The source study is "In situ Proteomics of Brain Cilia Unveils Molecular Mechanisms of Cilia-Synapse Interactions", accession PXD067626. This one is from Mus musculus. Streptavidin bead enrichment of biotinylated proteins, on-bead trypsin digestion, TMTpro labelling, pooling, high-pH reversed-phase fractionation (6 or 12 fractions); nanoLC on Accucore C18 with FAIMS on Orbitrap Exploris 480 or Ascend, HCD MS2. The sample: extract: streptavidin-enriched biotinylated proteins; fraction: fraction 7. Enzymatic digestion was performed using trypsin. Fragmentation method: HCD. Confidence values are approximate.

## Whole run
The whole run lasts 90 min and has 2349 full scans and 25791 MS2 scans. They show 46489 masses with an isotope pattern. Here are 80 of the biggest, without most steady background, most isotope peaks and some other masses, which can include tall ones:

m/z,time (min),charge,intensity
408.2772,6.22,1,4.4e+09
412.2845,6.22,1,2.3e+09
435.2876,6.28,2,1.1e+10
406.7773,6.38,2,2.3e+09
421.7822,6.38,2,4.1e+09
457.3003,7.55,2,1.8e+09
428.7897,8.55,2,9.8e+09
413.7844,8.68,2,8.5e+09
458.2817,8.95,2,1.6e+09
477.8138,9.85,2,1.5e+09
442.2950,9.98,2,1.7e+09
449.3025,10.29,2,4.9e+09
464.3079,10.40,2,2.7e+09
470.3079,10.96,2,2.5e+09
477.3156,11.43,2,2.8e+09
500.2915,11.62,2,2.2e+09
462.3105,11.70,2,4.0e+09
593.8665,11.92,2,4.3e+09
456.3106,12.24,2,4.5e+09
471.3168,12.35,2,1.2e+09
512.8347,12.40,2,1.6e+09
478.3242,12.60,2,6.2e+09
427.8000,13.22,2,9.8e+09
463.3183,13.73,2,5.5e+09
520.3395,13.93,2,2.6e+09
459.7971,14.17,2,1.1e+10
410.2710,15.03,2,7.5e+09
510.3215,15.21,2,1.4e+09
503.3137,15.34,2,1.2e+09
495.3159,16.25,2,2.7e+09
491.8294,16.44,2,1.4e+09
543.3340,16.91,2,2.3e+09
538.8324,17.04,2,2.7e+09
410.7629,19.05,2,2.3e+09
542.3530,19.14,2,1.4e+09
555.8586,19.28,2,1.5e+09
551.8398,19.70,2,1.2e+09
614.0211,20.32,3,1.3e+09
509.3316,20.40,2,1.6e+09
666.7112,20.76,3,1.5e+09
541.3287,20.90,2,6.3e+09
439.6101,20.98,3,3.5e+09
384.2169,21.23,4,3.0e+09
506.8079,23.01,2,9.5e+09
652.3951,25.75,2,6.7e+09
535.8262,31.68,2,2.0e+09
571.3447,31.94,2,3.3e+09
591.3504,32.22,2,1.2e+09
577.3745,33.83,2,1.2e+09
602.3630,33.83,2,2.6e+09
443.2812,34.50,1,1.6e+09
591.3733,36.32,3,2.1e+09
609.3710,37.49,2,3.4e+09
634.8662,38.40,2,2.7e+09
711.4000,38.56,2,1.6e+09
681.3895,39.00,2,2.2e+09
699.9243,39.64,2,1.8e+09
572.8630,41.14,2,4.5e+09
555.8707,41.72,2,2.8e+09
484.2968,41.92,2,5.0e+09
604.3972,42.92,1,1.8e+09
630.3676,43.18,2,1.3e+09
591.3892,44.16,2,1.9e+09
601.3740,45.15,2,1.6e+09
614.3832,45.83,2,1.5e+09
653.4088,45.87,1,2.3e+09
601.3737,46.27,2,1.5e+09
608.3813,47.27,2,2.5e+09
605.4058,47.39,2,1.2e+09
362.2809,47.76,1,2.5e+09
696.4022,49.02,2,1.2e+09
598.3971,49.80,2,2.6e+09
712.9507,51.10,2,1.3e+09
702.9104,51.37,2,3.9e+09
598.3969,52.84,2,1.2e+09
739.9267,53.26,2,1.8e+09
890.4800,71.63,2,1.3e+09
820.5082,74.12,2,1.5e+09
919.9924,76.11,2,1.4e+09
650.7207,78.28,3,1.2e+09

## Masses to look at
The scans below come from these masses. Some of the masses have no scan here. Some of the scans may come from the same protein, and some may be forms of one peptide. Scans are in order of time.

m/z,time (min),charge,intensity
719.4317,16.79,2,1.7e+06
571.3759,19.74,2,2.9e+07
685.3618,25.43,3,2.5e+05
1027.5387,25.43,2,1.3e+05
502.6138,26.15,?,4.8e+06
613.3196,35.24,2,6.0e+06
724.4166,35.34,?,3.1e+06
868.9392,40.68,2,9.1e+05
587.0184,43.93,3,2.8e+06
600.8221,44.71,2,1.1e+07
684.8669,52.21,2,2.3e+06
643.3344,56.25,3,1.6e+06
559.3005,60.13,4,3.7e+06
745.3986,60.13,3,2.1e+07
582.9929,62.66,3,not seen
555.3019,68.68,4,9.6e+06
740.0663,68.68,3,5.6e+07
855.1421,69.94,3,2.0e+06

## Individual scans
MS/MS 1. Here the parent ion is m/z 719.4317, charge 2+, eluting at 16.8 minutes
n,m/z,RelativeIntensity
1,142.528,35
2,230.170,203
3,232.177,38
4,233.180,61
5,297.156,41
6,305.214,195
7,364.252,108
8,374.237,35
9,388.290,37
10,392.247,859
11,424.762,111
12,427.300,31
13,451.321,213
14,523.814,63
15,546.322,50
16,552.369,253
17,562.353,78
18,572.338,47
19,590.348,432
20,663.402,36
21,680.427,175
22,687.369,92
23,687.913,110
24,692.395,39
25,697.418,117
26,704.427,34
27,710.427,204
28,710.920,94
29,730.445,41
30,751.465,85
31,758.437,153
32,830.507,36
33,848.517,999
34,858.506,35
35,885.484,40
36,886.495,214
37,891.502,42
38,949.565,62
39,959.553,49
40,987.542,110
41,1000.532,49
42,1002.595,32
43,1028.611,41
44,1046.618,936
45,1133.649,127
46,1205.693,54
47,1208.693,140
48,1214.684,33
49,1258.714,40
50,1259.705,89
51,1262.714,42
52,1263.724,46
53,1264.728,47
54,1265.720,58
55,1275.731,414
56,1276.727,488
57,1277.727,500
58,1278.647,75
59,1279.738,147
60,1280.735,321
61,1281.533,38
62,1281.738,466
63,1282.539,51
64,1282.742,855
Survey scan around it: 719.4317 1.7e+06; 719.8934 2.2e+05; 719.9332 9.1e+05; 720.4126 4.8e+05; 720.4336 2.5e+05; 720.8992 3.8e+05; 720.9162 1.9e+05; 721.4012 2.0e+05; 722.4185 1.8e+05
Fragment ions: 451.32: y1, 552.37: y2, 680.43: y3, 751.47: y4, 848.52: y5, 424.76: y5++, 949.57: y6, 1046.62: y7, 523.81: y7++, 392.25: b1, 590.35: b3, 758.44: b5, 886.50: b6, 987.54: b7, 663.40: y3-NH3, 830.51: y5-H2O, 1028.61: y7-H2O, 572.34: b3-H2O, 364.25: a1, 562.35: a3, 730.45: a5, 858.51: a6, 959.55: a7, 710.43: prec-H2O++, 710.92: prec-NH3++, 297.16: internal PAQ, 305.21: tag ion
Best match: (tmtpro)-SPTPAQTK(tmtpro), probability 99%

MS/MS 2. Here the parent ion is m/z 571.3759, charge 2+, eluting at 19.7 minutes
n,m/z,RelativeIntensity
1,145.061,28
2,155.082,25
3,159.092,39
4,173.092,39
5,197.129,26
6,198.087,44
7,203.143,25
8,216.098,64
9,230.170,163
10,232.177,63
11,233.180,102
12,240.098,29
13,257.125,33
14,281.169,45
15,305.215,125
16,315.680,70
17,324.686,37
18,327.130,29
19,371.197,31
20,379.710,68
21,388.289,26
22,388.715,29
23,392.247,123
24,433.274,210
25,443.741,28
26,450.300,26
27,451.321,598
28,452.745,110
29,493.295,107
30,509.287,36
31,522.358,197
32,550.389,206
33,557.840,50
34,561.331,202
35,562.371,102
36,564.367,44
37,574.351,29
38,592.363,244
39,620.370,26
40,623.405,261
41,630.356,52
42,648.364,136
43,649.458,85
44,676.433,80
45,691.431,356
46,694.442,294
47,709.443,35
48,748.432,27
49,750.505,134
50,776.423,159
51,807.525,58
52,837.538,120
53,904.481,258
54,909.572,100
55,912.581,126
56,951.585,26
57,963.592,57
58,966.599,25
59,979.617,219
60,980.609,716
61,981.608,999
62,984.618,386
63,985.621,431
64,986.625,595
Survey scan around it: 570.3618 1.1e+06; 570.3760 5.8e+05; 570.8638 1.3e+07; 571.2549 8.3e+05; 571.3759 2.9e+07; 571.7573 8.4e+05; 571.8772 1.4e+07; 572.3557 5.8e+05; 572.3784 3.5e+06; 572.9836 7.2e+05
Fragment ions: no assignments
Best match: no reliable match

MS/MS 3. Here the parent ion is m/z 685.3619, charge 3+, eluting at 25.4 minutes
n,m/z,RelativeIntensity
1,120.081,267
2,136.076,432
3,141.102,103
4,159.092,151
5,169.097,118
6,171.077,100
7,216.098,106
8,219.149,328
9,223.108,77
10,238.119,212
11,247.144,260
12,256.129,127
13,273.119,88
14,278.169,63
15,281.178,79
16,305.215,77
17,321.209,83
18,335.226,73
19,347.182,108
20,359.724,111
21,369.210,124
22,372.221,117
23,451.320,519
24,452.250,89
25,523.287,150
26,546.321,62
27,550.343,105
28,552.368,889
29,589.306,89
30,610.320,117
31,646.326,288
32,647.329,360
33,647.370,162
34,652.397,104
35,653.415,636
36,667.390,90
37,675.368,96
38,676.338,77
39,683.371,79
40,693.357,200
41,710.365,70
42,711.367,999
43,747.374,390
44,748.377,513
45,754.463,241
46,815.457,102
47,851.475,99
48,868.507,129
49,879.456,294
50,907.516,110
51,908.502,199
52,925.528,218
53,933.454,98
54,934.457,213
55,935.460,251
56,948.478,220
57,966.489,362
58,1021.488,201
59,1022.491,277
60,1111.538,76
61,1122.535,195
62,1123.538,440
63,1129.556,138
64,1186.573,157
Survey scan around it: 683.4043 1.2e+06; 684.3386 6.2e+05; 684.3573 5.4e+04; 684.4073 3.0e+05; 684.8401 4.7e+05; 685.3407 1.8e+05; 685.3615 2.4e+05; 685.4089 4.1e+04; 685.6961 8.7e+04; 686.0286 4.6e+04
Fragment ions: 451.32: y1, 552.37: y2, 653.42: y3, 754.46: y4, 868.51: y5, 925.53: y6, 452.25: b1, 523.29: b2, 610.32: b3, 711.37: b4, 879.46: b6, 966.49: b7, 1129.56: b8, 1186.57: b9, 851.48: y5-NH3, 907.52: y6-H2O, 908.50: y6-NH3, 546.32: b3-CH4SO, 647.37: b4-CH4SO, 693.36: b4-H2O, 815.46: b6-CH4SO, 948.48: b7-H2O, 1111.54: b8-H2O, 683.37: a4, 141.10: internal PA-CO, 169.10: internal PA, 216.10: internal NT, 238.12: internal PAS-H2O, 256.13: internal PAS, 273.12: internal GNT, 136.08: imm Y, 305.22: tag ion
Best match: (tmtpro)-M(ox)ASTPASYGNTTTK(tmtpro), probability 99%

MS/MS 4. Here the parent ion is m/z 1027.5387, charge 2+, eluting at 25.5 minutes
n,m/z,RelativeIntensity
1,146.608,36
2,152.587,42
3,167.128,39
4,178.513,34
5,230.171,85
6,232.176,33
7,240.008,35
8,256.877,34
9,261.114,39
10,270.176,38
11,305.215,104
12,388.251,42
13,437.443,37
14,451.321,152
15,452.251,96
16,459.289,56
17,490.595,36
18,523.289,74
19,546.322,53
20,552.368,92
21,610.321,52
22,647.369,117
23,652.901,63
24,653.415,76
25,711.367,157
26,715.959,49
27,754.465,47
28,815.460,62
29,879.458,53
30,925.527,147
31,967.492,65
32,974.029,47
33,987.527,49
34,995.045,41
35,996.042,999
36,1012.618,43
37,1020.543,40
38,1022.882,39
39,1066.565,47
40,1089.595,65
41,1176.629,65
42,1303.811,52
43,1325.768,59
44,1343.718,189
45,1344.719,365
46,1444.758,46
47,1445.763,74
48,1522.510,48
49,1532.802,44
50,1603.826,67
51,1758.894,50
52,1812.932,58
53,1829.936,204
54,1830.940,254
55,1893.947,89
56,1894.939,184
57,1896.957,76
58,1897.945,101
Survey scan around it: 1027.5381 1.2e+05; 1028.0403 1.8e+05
Same neutral mass as scan 3, at another charge and at about the same time. The peaks in common include scan 3's b3, b4, b6, y1, y2, y3, y4 and y6.
Fragment ions: 451.32: y1, 552.37: y2, 653.42: y3, 754.47: y4, 925.53: y6, 1343.72: y10, 1444.76: y11, 452.25: b1, 523.29: b2, 610.32: b3, 711.37: b4, 879.46: b6, 459.29: b2-CH4SO, 546.32: b3-CH4SO, 647.37: b4-CH4SO, 815.46: b6-CH4SO, 305.22: tag ion, 1445.76: y11 isotope
Best match: (tmtpro)-M(ox)ASTPASYGNTTTK(tmtpro), probability 99%

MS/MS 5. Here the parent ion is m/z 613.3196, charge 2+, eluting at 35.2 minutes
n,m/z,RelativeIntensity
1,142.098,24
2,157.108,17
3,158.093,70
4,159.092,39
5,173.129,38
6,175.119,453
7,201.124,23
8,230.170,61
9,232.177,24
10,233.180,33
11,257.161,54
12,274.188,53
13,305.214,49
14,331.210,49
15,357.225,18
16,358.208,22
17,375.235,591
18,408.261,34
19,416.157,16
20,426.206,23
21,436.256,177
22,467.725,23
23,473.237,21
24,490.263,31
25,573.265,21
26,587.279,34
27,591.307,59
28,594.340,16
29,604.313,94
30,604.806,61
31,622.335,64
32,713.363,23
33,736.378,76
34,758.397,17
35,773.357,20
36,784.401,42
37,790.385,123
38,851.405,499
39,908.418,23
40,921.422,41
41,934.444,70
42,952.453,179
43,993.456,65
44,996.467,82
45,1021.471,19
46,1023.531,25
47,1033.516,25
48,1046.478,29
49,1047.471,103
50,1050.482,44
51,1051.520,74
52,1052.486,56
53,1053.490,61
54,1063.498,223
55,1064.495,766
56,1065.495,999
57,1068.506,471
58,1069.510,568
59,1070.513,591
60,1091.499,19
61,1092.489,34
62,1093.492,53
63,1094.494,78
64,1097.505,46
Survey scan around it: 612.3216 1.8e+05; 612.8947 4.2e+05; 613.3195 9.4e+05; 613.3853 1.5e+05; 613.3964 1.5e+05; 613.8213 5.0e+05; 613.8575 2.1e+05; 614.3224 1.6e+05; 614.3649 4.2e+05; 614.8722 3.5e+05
Fragment ions: 175.12: y1, 274.19: y2, 375.24: y3, 490.26: y4, 790.39: y6, 436.26: b1, 622.34: b2, 736.38: b3, 851.41: b4, 952.45: b5, 1051.52: b6, 157.11: y1-H2O, 158.09: y1-NH3, 257.16: y2-NH3, 357.23: y3-H2O, 358.21: y3-NH3, 473.24: y4-NH3, 587.28: y5-NH3, 773.36: y6-NH3, 934.44: b5-H2O, 1033.52: b6-H2O, 408.26: a1, 594.34: a2, 1023.53: a6, 604.81: prec-NH3++, 416.16: internal WND, 159.09: imm W, 305.21: tag ion
Best match: (tmtpro)-MWNDTVR, probability 99%

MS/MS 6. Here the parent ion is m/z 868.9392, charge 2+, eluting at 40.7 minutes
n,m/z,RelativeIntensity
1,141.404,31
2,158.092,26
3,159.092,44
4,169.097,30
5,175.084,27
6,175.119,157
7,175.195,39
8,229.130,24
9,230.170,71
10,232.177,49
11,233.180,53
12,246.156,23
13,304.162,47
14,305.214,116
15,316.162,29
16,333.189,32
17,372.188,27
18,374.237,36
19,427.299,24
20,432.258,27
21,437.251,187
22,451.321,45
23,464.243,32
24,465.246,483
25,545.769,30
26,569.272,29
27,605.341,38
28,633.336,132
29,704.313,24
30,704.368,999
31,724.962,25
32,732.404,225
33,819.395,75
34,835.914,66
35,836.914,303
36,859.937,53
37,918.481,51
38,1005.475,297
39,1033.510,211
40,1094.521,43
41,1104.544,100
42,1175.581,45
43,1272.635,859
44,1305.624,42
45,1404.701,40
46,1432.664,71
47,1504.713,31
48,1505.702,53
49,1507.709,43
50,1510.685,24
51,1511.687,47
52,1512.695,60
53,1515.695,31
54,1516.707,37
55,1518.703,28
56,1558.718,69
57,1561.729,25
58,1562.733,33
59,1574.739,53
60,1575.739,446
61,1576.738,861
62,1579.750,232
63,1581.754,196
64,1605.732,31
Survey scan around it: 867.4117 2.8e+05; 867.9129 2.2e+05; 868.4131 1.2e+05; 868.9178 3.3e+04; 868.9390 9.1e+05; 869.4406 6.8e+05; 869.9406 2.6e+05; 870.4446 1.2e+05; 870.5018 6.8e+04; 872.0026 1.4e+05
Fragment ions: 175.12: y1, 246.16: y2, 333.19: y3, 432.26: y4, 704.37: y8, 819.40: y9, 1005.48: y10, 1104.54: y11, 1175.58: y12, 1272.64: y13, 465.25: b1, 633.34: b3, 732.40: b4, 918.48: b5, 1033.51: b6, 1305.62: b10, 1404.70: b11, 158.09: y1-NH3, 229.13: y2-NH3, 316.16: y3-NH3, 437.25: a1, 605.34: a3, 859.94: prec-H2O++, 169.10: internal PA, 569.27: internal PAVWN(deam), 159.09: imm W, 305.21: tag ion
Best match: (tmtpro)-C(cam)PAVWN(deam)GSGAVSAR, probability 99%

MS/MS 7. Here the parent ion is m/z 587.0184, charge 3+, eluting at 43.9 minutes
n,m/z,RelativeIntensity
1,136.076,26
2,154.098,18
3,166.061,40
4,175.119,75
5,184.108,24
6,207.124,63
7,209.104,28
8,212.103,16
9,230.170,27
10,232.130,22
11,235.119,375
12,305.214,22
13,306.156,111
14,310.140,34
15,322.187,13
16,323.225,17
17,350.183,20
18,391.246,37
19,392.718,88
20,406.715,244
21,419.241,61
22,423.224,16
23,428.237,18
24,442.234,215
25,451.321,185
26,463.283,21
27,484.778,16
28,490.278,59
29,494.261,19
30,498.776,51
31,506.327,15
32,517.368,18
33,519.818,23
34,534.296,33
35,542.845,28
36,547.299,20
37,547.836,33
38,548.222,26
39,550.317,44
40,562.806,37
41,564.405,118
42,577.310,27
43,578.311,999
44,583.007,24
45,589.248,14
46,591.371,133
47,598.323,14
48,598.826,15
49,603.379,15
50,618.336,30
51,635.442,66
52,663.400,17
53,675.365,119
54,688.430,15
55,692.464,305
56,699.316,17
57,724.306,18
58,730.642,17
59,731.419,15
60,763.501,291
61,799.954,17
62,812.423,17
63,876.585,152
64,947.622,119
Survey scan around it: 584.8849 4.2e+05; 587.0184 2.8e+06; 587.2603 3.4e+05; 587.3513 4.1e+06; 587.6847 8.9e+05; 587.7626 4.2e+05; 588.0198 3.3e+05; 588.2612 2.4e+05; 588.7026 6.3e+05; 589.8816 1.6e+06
Fragment ions: 451.32: y1, 564.41: y2, 635.44: y3, 692.46: y4, 763.50: y5, 876.59: y6, 947.62: y7, 542.85: y8++, 591.37: y9++, 463.28: b2, 578.31: b3, 675.37: b4, 812.42: b5, 406.72: b5++, 442.23: b6++, 498.78: b7++, 534.30: b8++, 562.81: b9++, 598.32: b10++, 550.32: a3, 207.12: internal PH-CO, 209.10: internal HA, 235.12: internal PH, 306.16: internal PHA, 322.19: internal HAI, 419.24: internal PHAI, 490.28: internal PHAIA, 547.30: internal PHAIAG, 305.21: tag ion, 598.83: b10++ isotope
Best match: (tmtpro)-SADPHAIAGALK(tmtpro), probability 99%

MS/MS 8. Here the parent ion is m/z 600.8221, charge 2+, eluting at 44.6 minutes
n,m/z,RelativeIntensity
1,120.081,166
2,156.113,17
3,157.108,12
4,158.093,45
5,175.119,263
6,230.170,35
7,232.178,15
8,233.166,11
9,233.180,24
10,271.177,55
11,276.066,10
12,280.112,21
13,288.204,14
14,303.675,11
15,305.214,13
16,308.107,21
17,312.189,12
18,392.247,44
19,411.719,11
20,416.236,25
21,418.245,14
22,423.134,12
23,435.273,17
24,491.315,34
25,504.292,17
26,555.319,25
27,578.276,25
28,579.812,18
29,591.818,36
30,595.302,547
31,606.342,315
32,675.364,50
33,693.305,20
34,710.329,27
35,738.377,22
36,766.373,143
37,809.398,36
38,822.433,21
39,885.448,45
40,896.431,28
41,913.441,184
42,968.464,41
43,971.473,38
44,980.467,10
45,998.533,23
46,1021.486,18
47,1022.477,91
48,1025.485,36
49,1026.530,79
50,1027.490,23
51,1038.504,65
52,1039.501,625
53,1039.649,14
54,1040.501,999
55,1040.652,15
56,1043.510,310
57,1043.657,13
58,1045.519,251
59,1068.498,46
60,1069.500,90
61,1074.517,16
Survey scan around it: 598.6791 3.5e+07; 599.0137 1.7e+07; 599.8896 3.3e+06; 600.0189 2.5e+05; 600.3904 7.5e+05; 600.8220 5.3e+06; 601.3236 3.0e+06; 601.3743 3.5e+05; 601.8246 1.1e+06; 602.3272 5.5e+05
Fragment ions: 175.12: y1, 288.20: y2, 435.27: y3, 595.30: y4, 710.33: y5, 809.40: y6, 392.25: b1, 491.32: b2, 606.34: b3, 766.37: b4, 913.44: b5, 1026.53: b6, 157.11: y1-H2O, 158.09: y1-NH3, 271.18: y2-NH3, 418.25: y3-NH3, 578.28: y4-NH3, 693.31: y5-NH3, 738.38: a4, 885.45: a5, 998.53: a6, 591.82: prec-H2O++, 423.13: internal DC(cam)F, 120.08: imm F, 305.21: tag ion
Best match: (tmtpro)-SVDC(cam)FLR, probability 99%

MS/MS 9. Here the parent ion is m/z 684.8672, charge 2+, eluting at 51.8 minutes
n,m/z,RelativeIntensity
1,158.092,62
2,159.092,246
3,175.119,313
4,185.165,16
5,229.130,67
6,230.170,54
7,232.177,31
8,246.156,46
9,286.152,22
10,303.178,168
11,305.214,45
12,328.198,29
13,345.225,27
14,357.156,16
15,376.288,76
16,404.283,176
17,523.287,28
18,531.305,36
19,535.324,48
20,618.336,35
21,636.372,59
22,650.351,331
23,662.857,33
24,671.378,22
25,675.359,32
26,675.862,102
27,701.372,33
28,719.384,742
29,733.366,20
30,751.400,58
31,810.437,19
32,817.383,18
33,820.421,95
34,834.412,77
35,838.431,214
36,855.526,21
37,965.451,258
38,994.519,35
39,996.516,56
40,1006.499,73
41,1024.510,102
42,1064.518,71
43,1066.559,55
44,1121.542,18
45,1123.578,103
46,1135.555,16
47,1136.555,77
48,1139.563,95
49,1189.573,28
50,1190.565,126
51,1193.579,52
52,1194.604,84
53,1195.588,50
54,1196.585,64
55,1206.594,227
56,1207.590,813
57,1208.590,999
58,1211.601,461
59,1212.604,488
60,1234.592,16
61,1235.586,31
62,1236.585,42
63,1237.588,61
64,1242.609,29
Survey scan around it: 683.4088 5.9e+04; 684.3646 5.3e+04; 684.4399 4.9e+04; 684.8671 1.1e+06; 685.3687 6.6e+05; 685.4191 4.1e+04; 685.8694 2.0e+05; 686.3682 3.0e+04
Fragment ions: 175.12: y1, 246.16: y2, 345.23: y3, 531.31: y4, 618.34: y5, 719.38: y6, 834.41: y7, 965.45: y8, 404.28: b1, 535.32: b2, 650.35: b3, 751.40: b4, 838.43: b5, 1024.51: b6, 1123.58: b7, 158.09: y1-NH3, 229.13: y2-NH3, 328.20: y3-NH3, 701.37: y6-H2O, 817.38: y7-NH3, 820.42: b5-H2O, 1006.50: b6-H2O, 376.29: a1, 810.44: a5, 996.52: a6, 675.86: prec-H2O++, 159.09: imm W, 305.21: tag ion
Best match: (tmtpro)-VMDTSWVAR, probability 99%

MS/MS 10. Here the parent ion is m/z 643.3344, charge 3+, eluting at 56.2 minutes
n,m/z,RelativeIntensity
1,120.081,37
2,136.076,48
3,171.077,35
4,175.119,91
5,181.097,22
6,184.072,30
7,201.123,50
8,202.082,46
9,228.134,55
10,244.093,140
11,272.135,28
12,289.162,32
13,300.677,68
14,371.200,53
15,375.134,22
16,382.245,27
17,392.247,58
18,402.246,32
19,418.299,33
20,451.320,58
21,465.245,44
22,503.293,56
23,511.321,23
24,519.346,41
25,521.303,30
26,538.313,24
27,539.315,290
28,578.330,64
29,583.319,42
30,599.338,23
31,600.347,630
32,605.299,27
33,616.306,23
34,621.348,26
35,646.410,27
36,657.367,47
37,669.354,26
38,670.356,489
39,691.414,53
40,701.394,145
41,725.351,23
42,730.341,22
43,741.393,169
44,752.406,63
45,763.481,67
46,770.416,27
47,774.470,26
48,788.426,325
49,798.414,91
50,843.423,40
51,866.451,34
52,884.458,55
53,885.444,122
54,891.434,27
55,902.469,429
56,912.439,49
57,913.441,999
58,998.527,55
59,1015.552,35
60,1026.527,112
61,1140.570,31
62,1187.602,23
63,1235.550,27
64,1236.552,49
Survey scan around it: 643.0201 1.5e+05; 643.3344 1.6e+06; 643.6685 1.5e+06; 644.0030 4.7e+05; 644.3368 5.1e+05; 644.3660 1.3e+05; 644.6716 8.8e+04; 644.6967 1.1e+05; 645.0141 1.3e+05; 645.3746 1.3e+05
Fragment ions: 175.12: y1, 289.16: y2, 402.25: y3, 503.29: y4, 600.35: y5, 300.68: y5++, 701.39: y6, 788.43: y7, 902.47: y8, 1015.55: y9, 1187.60: y11, 392.25: b1, 539.32: b2, 670.36: b3, 741.39: b4, 798.41: b5, 913.44: b6, 1026.53: b7, 1140.57: b8, 272.14: y2-NH3, 583.32: y5-NH3, 770.42: y7-H2O, 884.46: y8-H2O, 885.44: y8-NH3, 998.53: y9-NH3, 521.30: b2-H2O, 511.32: a2, 184.07: internal NS-H2O, 202.08: internal NS, 228.13: internal IN, 244.09: internal AGD, 375.13: internal MAGD, 120.08: imm F
Best match: (tmtpro)-SFMAGDINSTPTLNR, probability 99%

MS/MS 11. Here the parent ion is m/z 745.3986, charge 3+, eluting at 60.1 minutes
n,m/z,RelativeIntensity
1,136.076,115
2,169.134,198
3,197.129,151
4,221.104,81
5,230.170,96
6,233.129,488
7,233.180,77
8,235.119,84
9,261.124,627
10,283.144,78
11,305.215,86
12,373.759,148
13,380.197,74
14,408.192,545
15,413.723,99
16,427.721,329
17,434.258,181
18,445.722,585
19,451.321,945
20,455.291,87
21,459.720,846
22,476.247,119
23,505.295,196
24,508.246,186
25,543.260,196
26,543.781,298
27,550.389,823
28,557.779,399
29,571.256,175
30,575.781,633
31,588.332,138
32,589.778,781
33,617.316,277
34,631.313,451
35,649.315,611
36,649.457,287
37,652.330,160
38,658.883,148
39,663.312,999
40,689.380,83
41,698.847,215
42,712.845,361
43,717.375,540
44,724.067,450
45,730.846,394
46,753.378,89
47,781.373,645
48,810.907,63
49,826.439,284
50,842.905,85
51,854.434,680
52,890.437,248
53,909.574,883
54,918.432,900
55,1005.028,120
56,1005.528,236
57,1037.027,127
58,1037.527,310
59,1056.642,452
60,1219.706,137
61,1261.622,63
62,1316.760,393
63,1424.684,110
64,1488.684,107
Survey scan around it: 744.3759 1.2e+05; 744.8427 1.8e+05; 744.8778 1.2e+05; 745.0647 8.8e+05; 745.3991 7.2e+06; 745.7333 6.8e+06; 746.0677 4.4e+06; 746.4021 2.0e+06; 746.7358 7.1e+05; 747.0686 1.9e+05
Fragment ions: 451.32: y1, 550.39: y2, 649.46: y3, 373.76: y4++, 909.57: y5, 455.29: y5++, 1056.64: y6, 1219.71: y7, 1316.76: y8, 658.88: y8++, 434.26: b1, 505.30: b2, 652.33: b3, 781.37: b4, 918.43: b5, 459.72: b5++, 508.25: b6++, 589.78: b7++, 663.31: b8++, 1488.68: b9, 842.91: b11++, 588.33: b3-CH4SO, 717.38: b4-CH4SO, 854.43: b5-CH4SO, 1261.62: b8-CH4SO, 1424.68: b9-CH4SO, 753.38: a4, 890.44: a5, 724.07: prec-CH4SO+++, 169.13: internal PV-CO, 197.13: internal PV, 233.13: internal PY-CO, 235.12: internal HP, 261.12: internal PY, 408.19: internal PYF, 571.26: internal PYFY, 136.08: imm Y, 305.22: tag ion
Best match: (tmtpro)-EAM(ox)EHPYFYPVVK(tmtpro), probability 99%

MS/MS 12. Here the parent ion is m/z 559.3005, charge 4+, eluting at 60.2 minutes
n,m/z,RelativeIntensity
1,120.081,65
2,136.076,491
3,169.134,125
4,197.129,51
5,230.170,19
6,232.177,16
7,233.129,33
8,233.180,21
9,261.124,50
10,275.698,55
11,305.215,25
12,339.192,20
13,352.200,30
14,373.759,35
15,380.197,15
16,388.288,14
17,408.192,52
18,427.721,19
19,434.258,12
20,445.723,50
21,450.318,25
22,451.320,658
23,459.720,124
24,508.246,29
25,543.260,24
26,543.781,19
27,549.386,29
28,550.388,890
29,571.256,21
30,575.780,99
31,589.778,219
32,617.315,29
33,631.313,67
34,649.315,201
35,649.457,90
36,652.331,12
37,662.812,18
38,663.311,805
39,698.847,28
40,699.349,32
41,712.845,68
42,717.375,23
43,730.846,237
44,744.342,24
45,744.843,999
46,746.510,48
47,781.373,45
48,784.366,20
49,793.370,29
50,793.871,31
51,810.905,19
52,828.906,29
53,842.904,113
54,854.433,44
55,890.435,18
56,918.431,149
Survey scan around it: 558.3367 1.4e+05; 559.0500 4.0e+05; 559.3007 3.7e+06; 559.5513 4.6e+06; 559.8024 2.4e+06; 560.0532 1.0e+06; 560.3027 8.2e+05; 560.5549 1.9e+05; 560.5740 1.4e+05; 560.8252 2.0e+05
The same neutral mass as scan 11, at another charge and at about the same time. The peaks in common include that scan's b6++, b7++, b8++, b11++, y1, y2, y3 and y4++.
Fragment ions: 451.32: y1, 550.39: y2, 275.70: y2++, 649.46: y3, 746.51: y4, 373.76: y4++, 434.26: b1, 652.33: b3, 781.37: b4, 918.43: b5, 459.72: b5++, 508.25: b6++, 589.78: b7++, 663.31: b8++, 744.84: b9++, 793.37: b10++, 842.90: b11++, 717.38: b4-CH4SO, 854.43: b5-CH4SO, 784.37: b10-H2O++, 890.44: a5, 169.13: internal PV-CO, 197.13: internal PV, 233.13: internal PY-CO, 261.12: internal PY, 408.19: internal PYF, 571.26: internal PYFY, 120.08: imm F, 136.08: imm Y, 305.22: tag ion, 793.87: b10++ isotope
Best match: (tmtpro)-EAM(ox)EHPYFYPVVK(tmtpro), probability 99%

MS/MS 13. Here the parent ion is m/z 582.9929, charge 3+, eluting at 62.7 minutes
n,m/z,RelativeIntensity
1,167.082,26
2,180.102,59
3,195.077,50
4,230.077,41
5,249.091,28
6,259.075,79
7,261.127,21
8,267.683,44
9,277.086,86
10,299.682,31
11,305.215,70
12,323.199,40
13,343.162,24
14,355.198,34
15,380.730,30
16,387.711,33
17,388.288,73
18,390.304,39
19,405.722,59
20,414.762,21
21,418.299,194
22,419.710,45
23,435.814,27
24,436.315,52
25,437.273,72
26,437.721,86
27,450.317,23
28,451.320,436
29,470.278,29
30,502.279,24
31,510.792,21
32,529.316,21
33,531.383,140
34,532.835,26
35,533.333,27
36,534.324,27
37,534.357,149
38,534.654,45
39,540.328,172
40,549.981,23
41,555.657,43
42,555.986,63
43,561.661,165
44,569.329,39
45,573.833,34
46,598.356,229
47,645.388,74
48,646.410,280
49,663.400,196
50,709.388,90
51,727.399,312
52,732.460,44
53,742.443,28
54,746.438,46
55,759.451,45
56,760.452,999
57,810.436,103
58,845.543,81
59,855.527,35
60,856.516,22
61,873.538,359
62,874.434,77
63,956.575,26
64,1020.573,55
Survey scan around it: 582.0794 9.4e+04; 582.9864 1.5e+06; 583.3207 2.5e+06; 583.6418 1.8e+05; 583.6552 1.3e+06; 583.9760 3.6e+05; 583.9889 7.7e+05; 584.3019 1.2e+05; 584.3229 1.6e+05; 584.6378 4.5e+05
Fragment ions: 451.32: y1, 598.36: y2, 299.68: y2++, 727.40: y3, 874.43: y4, 437.72: y4++, 418.30: b1, 531.38: b2, 646.41: b3, 760.45: b4, 873.54: b5, 1020.57: b6, 534.36: y2-CH4SO, 267.68: y2-CH4SO++, 663.40: y3-CH4SO, 709.39: y3-H2O, 355.20: y3-H2O++, 810.44: y4-CH4SO, 405.72: y4-CH4SO++, 742.44: b4-H2O, 855.53: b5-H2O, 856.52: b5-NH3, 956.58: b6-CH4SO, 390.30: a1, 732.46: a4, 845.54: a5, 561.66: prec-CH4SO+++, 230.08: internal DN, 249.09: internal M(ox)E-CO, 259.08: internal M(ox)E-H2O, 261.13: internal LM(ox), 277.09: internal M(ox)E, 343.16: internal LDN, 305.22: tag ion
Best match: (tmtpro)-ILDNLM(ox)EM(ox)K(tmtpro), probability 99%

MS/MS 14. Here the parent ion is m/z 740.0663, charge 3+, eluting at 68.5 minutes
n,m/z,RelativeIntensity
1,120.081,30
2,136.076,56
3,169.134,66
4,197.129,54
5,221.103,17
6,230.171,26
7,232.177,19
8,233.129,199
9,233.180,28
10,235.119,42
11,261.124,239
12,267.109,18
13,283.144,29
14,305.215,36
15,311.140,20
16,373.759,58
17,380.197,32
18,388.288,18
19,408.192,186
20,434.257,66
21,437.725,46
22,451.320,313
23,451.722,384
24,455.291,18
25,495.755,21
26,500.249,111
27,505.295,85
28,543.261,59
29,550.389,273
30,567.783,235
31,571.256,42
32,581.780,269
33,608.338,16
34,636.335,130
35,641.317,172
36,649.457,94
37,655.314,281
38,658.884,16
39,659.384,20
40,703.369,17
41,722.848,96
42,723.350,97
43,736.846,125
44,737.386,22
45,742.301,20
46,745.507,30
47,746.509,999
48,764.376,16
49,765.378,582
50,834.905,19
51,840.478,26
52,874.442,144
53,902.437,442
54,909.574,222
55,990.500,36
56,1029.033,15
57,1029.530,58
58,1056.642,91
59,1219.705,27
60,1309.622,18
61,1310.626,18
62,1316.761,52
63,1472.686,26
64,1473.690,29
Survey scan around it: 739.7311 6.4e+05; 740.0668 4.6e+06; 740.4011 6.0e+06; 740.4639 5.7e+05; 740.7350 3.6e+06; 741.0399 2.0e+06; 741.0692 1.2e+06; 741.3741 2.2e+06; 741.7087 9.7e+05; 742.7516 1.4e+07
Relative to scan 12, the neutral mass is about 16.00 Da lighter. Shared peaks include scan 12's b1, y1, y2, y3, y4 and y4++. Shifted by that mass, divided by the ion's charge: scan 12's b3 to 636.34, b4 to 765.38, b5 to 902.44, b5++ to 451.72, b6++ to 500.25.
Fragment ions: 451.32: y1, 550.39: y2, 649.46: y3, 746.51: y4, 373.76: y4++, 909.57: y5, 455.29: y5++, 1056.64: y6, 1219.71: y7, 1316.76: y8, 658.88: y8++, 434.26: b1, 505.30: b2, 636.34: b3, 765.38: b4, 902.44: b5, 451.72: b5++, 500.25: b6++, 581.78: b7++, 1309.62: b8, 655.31: b8++, 1472.69: b9, 736.85: b9++, 834.91: b11++, 608.34: a3, 737.39: a4, 874.44: a5, 169.13: internal PV-CO, 197.13: internal PV, 233.13: internal PY-CO, 235.12: internal HP, 261.12: internal PY, 267.11: internal EH, 283.14: internal YF-CO, 311.14: internal YF, 408.19: internal PYF, 571.26: internal PYFY, 120.08: imm F, 136.08: imm Y, 305.22: tag ion, 659.38: y8++ isotope, 1310.63: b8 isotope, 1473.69: b9 isotope
Best match: (tmtpro)-EAMEHPYFYPVVK(tmtpro), probability 99%

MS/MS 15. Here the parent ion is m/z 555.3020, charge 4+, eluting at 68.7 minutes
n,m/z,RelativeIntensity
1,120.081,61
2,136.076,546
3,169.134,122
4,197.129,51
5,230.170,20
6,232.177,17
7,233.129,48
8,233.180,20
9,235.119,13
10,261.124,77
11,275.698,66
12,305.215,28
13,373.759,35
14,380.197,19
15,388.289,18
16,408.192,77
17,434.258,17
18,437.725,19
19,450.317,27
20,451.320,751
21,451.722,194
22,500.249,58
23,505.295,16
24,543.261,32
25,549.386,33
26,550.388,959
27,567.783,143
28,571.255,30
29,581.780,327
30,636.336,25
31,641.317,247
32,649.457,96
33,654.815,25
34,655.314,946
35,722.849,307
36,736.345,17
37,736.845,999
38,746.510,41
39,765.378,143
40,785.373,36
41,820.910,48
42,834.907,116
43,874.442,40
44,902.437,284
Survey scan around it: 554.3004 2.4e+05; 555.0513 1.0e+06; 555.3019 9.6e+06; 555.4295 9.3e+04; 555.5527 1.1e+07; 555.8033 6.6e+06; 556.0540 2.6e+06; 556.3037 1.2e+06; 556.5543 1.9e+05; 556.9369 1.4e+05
Same neutral mass as scan 14, in a different charge state and at about the same time. Shared peaks include that scan's b8++, b9++, b11++, y1, y2, y3, y4 and y4++.
Fragment ions: 451.32: y1, 550.39: y2, 275.70: y2++, 649.46: y3, 746.51: y4, 373.76: y4++, 434.26: b1, 505.30: b2, 636.34: b3, 765.38: b4, 902.44: b5, 451.72: b5++, 500.25: b6++, 581.78: b7++, 655.31: b8++, 736.85: b9++, 785.37: b10++, 834.91: b11++, 874.44: a5, 169.13: internal PV-CO, 197.13: internal PV, 233.13: internal PY-CO, 235.12: internal HP, 261.12: internal PY, 408.19: internal PYF, 571.26: internal PYFY, 120.08: imm F, 136.08: imm Y, 305.22: tag ion
Best match: (tmtpro)-EAMEHPYFYPVVK(tmtpro), probability 99%

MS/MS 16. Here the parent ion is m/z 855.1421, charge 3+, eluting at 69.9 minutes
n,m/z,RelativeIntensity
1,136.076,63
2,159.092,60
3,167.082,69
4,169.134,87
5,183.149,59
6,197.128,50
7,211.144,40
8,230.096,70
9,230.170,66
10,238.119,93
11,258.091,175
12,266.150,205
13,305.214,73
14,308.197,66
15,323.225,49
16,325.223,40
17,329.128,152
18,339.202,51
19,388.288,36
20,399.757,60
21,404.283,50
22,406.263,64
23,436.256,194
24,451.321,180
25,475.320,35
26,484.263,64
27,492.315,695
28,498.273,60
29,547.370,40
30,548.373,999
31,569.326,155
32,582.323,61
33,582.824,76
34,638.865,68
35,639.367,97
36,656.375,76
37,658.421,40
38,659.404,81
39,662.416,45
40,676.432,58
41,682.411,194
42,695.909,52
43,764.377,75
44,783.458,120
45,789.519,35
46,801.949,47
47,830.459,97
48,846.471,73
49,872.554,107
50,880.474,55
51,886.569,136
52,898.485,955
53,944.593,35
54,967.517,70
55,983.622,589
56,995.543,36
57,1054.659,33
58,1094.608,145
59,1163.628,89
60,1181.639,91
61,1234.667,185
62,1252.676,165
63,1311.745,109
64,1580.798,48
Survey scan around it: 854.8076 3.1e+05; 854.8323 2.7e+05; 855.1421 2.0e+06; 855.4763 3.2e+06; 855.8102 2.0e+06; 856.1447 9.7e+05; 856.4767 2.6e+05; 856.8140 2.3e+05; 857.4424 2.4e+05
Fragment ions: 451.32: y1, 548.37: y2, 676.43: y3, 789.52: y4, 886.57: y5, 983.62: y6, 492.32: y6++, 1054.66: y7, 1311.75: y9, 656.38: y9++, 406.26: b1, 569.33: b2, 682.41: b3, 783.46: b4, 898.49: b5, 995.54: b6, 1094.61: b7, 1181.64: b8, 1252.68: b9, 1580.80: b12, 658.42: y3-H2O, 659.40: y3-NH3, 880.47: b5-H2O, 1163.63: b8-H2O, 1234.67: b9-H2O, 169.13: internal PV-CO, 183.15: internal PL-CO, 197.13: internal PV, 211.14: internal PL, 230.10: internal PC(cam)-CO, 258.09: internal PC(cam), 266.15: internal APP, 308.20: internal PPL, 329.13: internal APC(cam), 339.20: internal PLQ, 436.26: internal PPLQ, 136.08: imm Y, 305.21: tag ion
Best match: (tmtpro)-TYITDPVSAPC(cam)APPLQPK(tmtpro), probability 99%

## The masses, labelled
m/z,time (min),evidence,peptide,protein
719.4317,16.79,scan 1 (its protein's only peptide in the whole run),(tmtpro)-SPTPAQTK(tmtpro),Zc3h18 (rests on one peptide)
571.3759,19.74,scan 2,unassigned,-
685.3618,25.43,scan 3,(tmtpro)-M(ox)ASTPASYGNTTTK(tmtpro),Scfd1
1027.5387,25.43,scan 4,(tmtpro)-M(ox)ASTPASYGNTTTK(tmtpro),Scfd1
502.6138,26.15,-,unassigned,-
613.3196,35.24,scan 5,(tmtpro)-MWNDTVR,Adgrl1 (or a close relative)
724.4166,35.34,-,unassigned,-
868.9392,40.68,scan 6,(tmtpro)-C(cam)PAVWN(deam)GSGAVSAR,Stxbp3
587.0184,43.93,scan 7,(tmtpro)-SADPHAIAGALK(tmtpro),Arhgap44
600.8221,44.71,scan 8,(tmtpro)-SVDC(cam)FLR,Stxbp3
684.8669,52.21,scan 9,(tmtpro)-VMDTSWVAR,Arhgap44
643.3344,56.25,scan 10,(tmtpro)-SFMAGDINSTPTLNR,Adgrl1
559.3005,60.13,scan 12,(tmtpro)-EAM(ox)EHPYFYPVVK(tmtpro),Csnk2a2
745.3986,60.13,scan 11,(tmtpro)-EAM(ox)EHPYFYPVVK(tmtpro),Csnk2a2
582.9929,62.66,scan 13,(tmtpro)-ILDNLM(ox)EM(ox)K(tmtpro),Scfd1
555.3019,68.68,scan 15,(tmtpro)-EAMEHPYFYPVVK(tmtpro),Csnk2a2
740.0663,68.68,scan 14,(tmtpro)-EAMEHPYFYPVVK(tmtpro),Csnk2a2
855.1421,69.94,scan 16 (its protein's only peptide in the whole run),(tmtpro)-TYITDPVSAPC(cam)APPLQPK(tmtpro),Lpp (rests on one peptide)

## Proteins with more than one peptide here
- Scans 3, 4 and 13: 2 peptides of Sec1 family domain-containing protein 1 (Scfd1, Q8BRF7). These scans cover residues 499-512 and 547-555 of its 639 residues.
- Scans 5 and 10: 2 peptides of Adhesion G protein-coupled receptor L1 (Adgrl1, Q80TR1). These scans cover residues 1146-1152 and 1158-1172 of its 1466 residues. 1 of the peptides could also come from a close relative.
- Scans 6 and 8: 2 peptides of Syntaxin-binding protein 3 (Stxbp3, Q60770). These scans cover residues 87-93 and 501-514 of its 592 residues.
- Scans 7 and 9: 2 peptides of Rho GTPase-activating protein 44 (Arhgap44, Q5SSM3). These scans cover residues 317-328 and 519-527 of its 814 residues.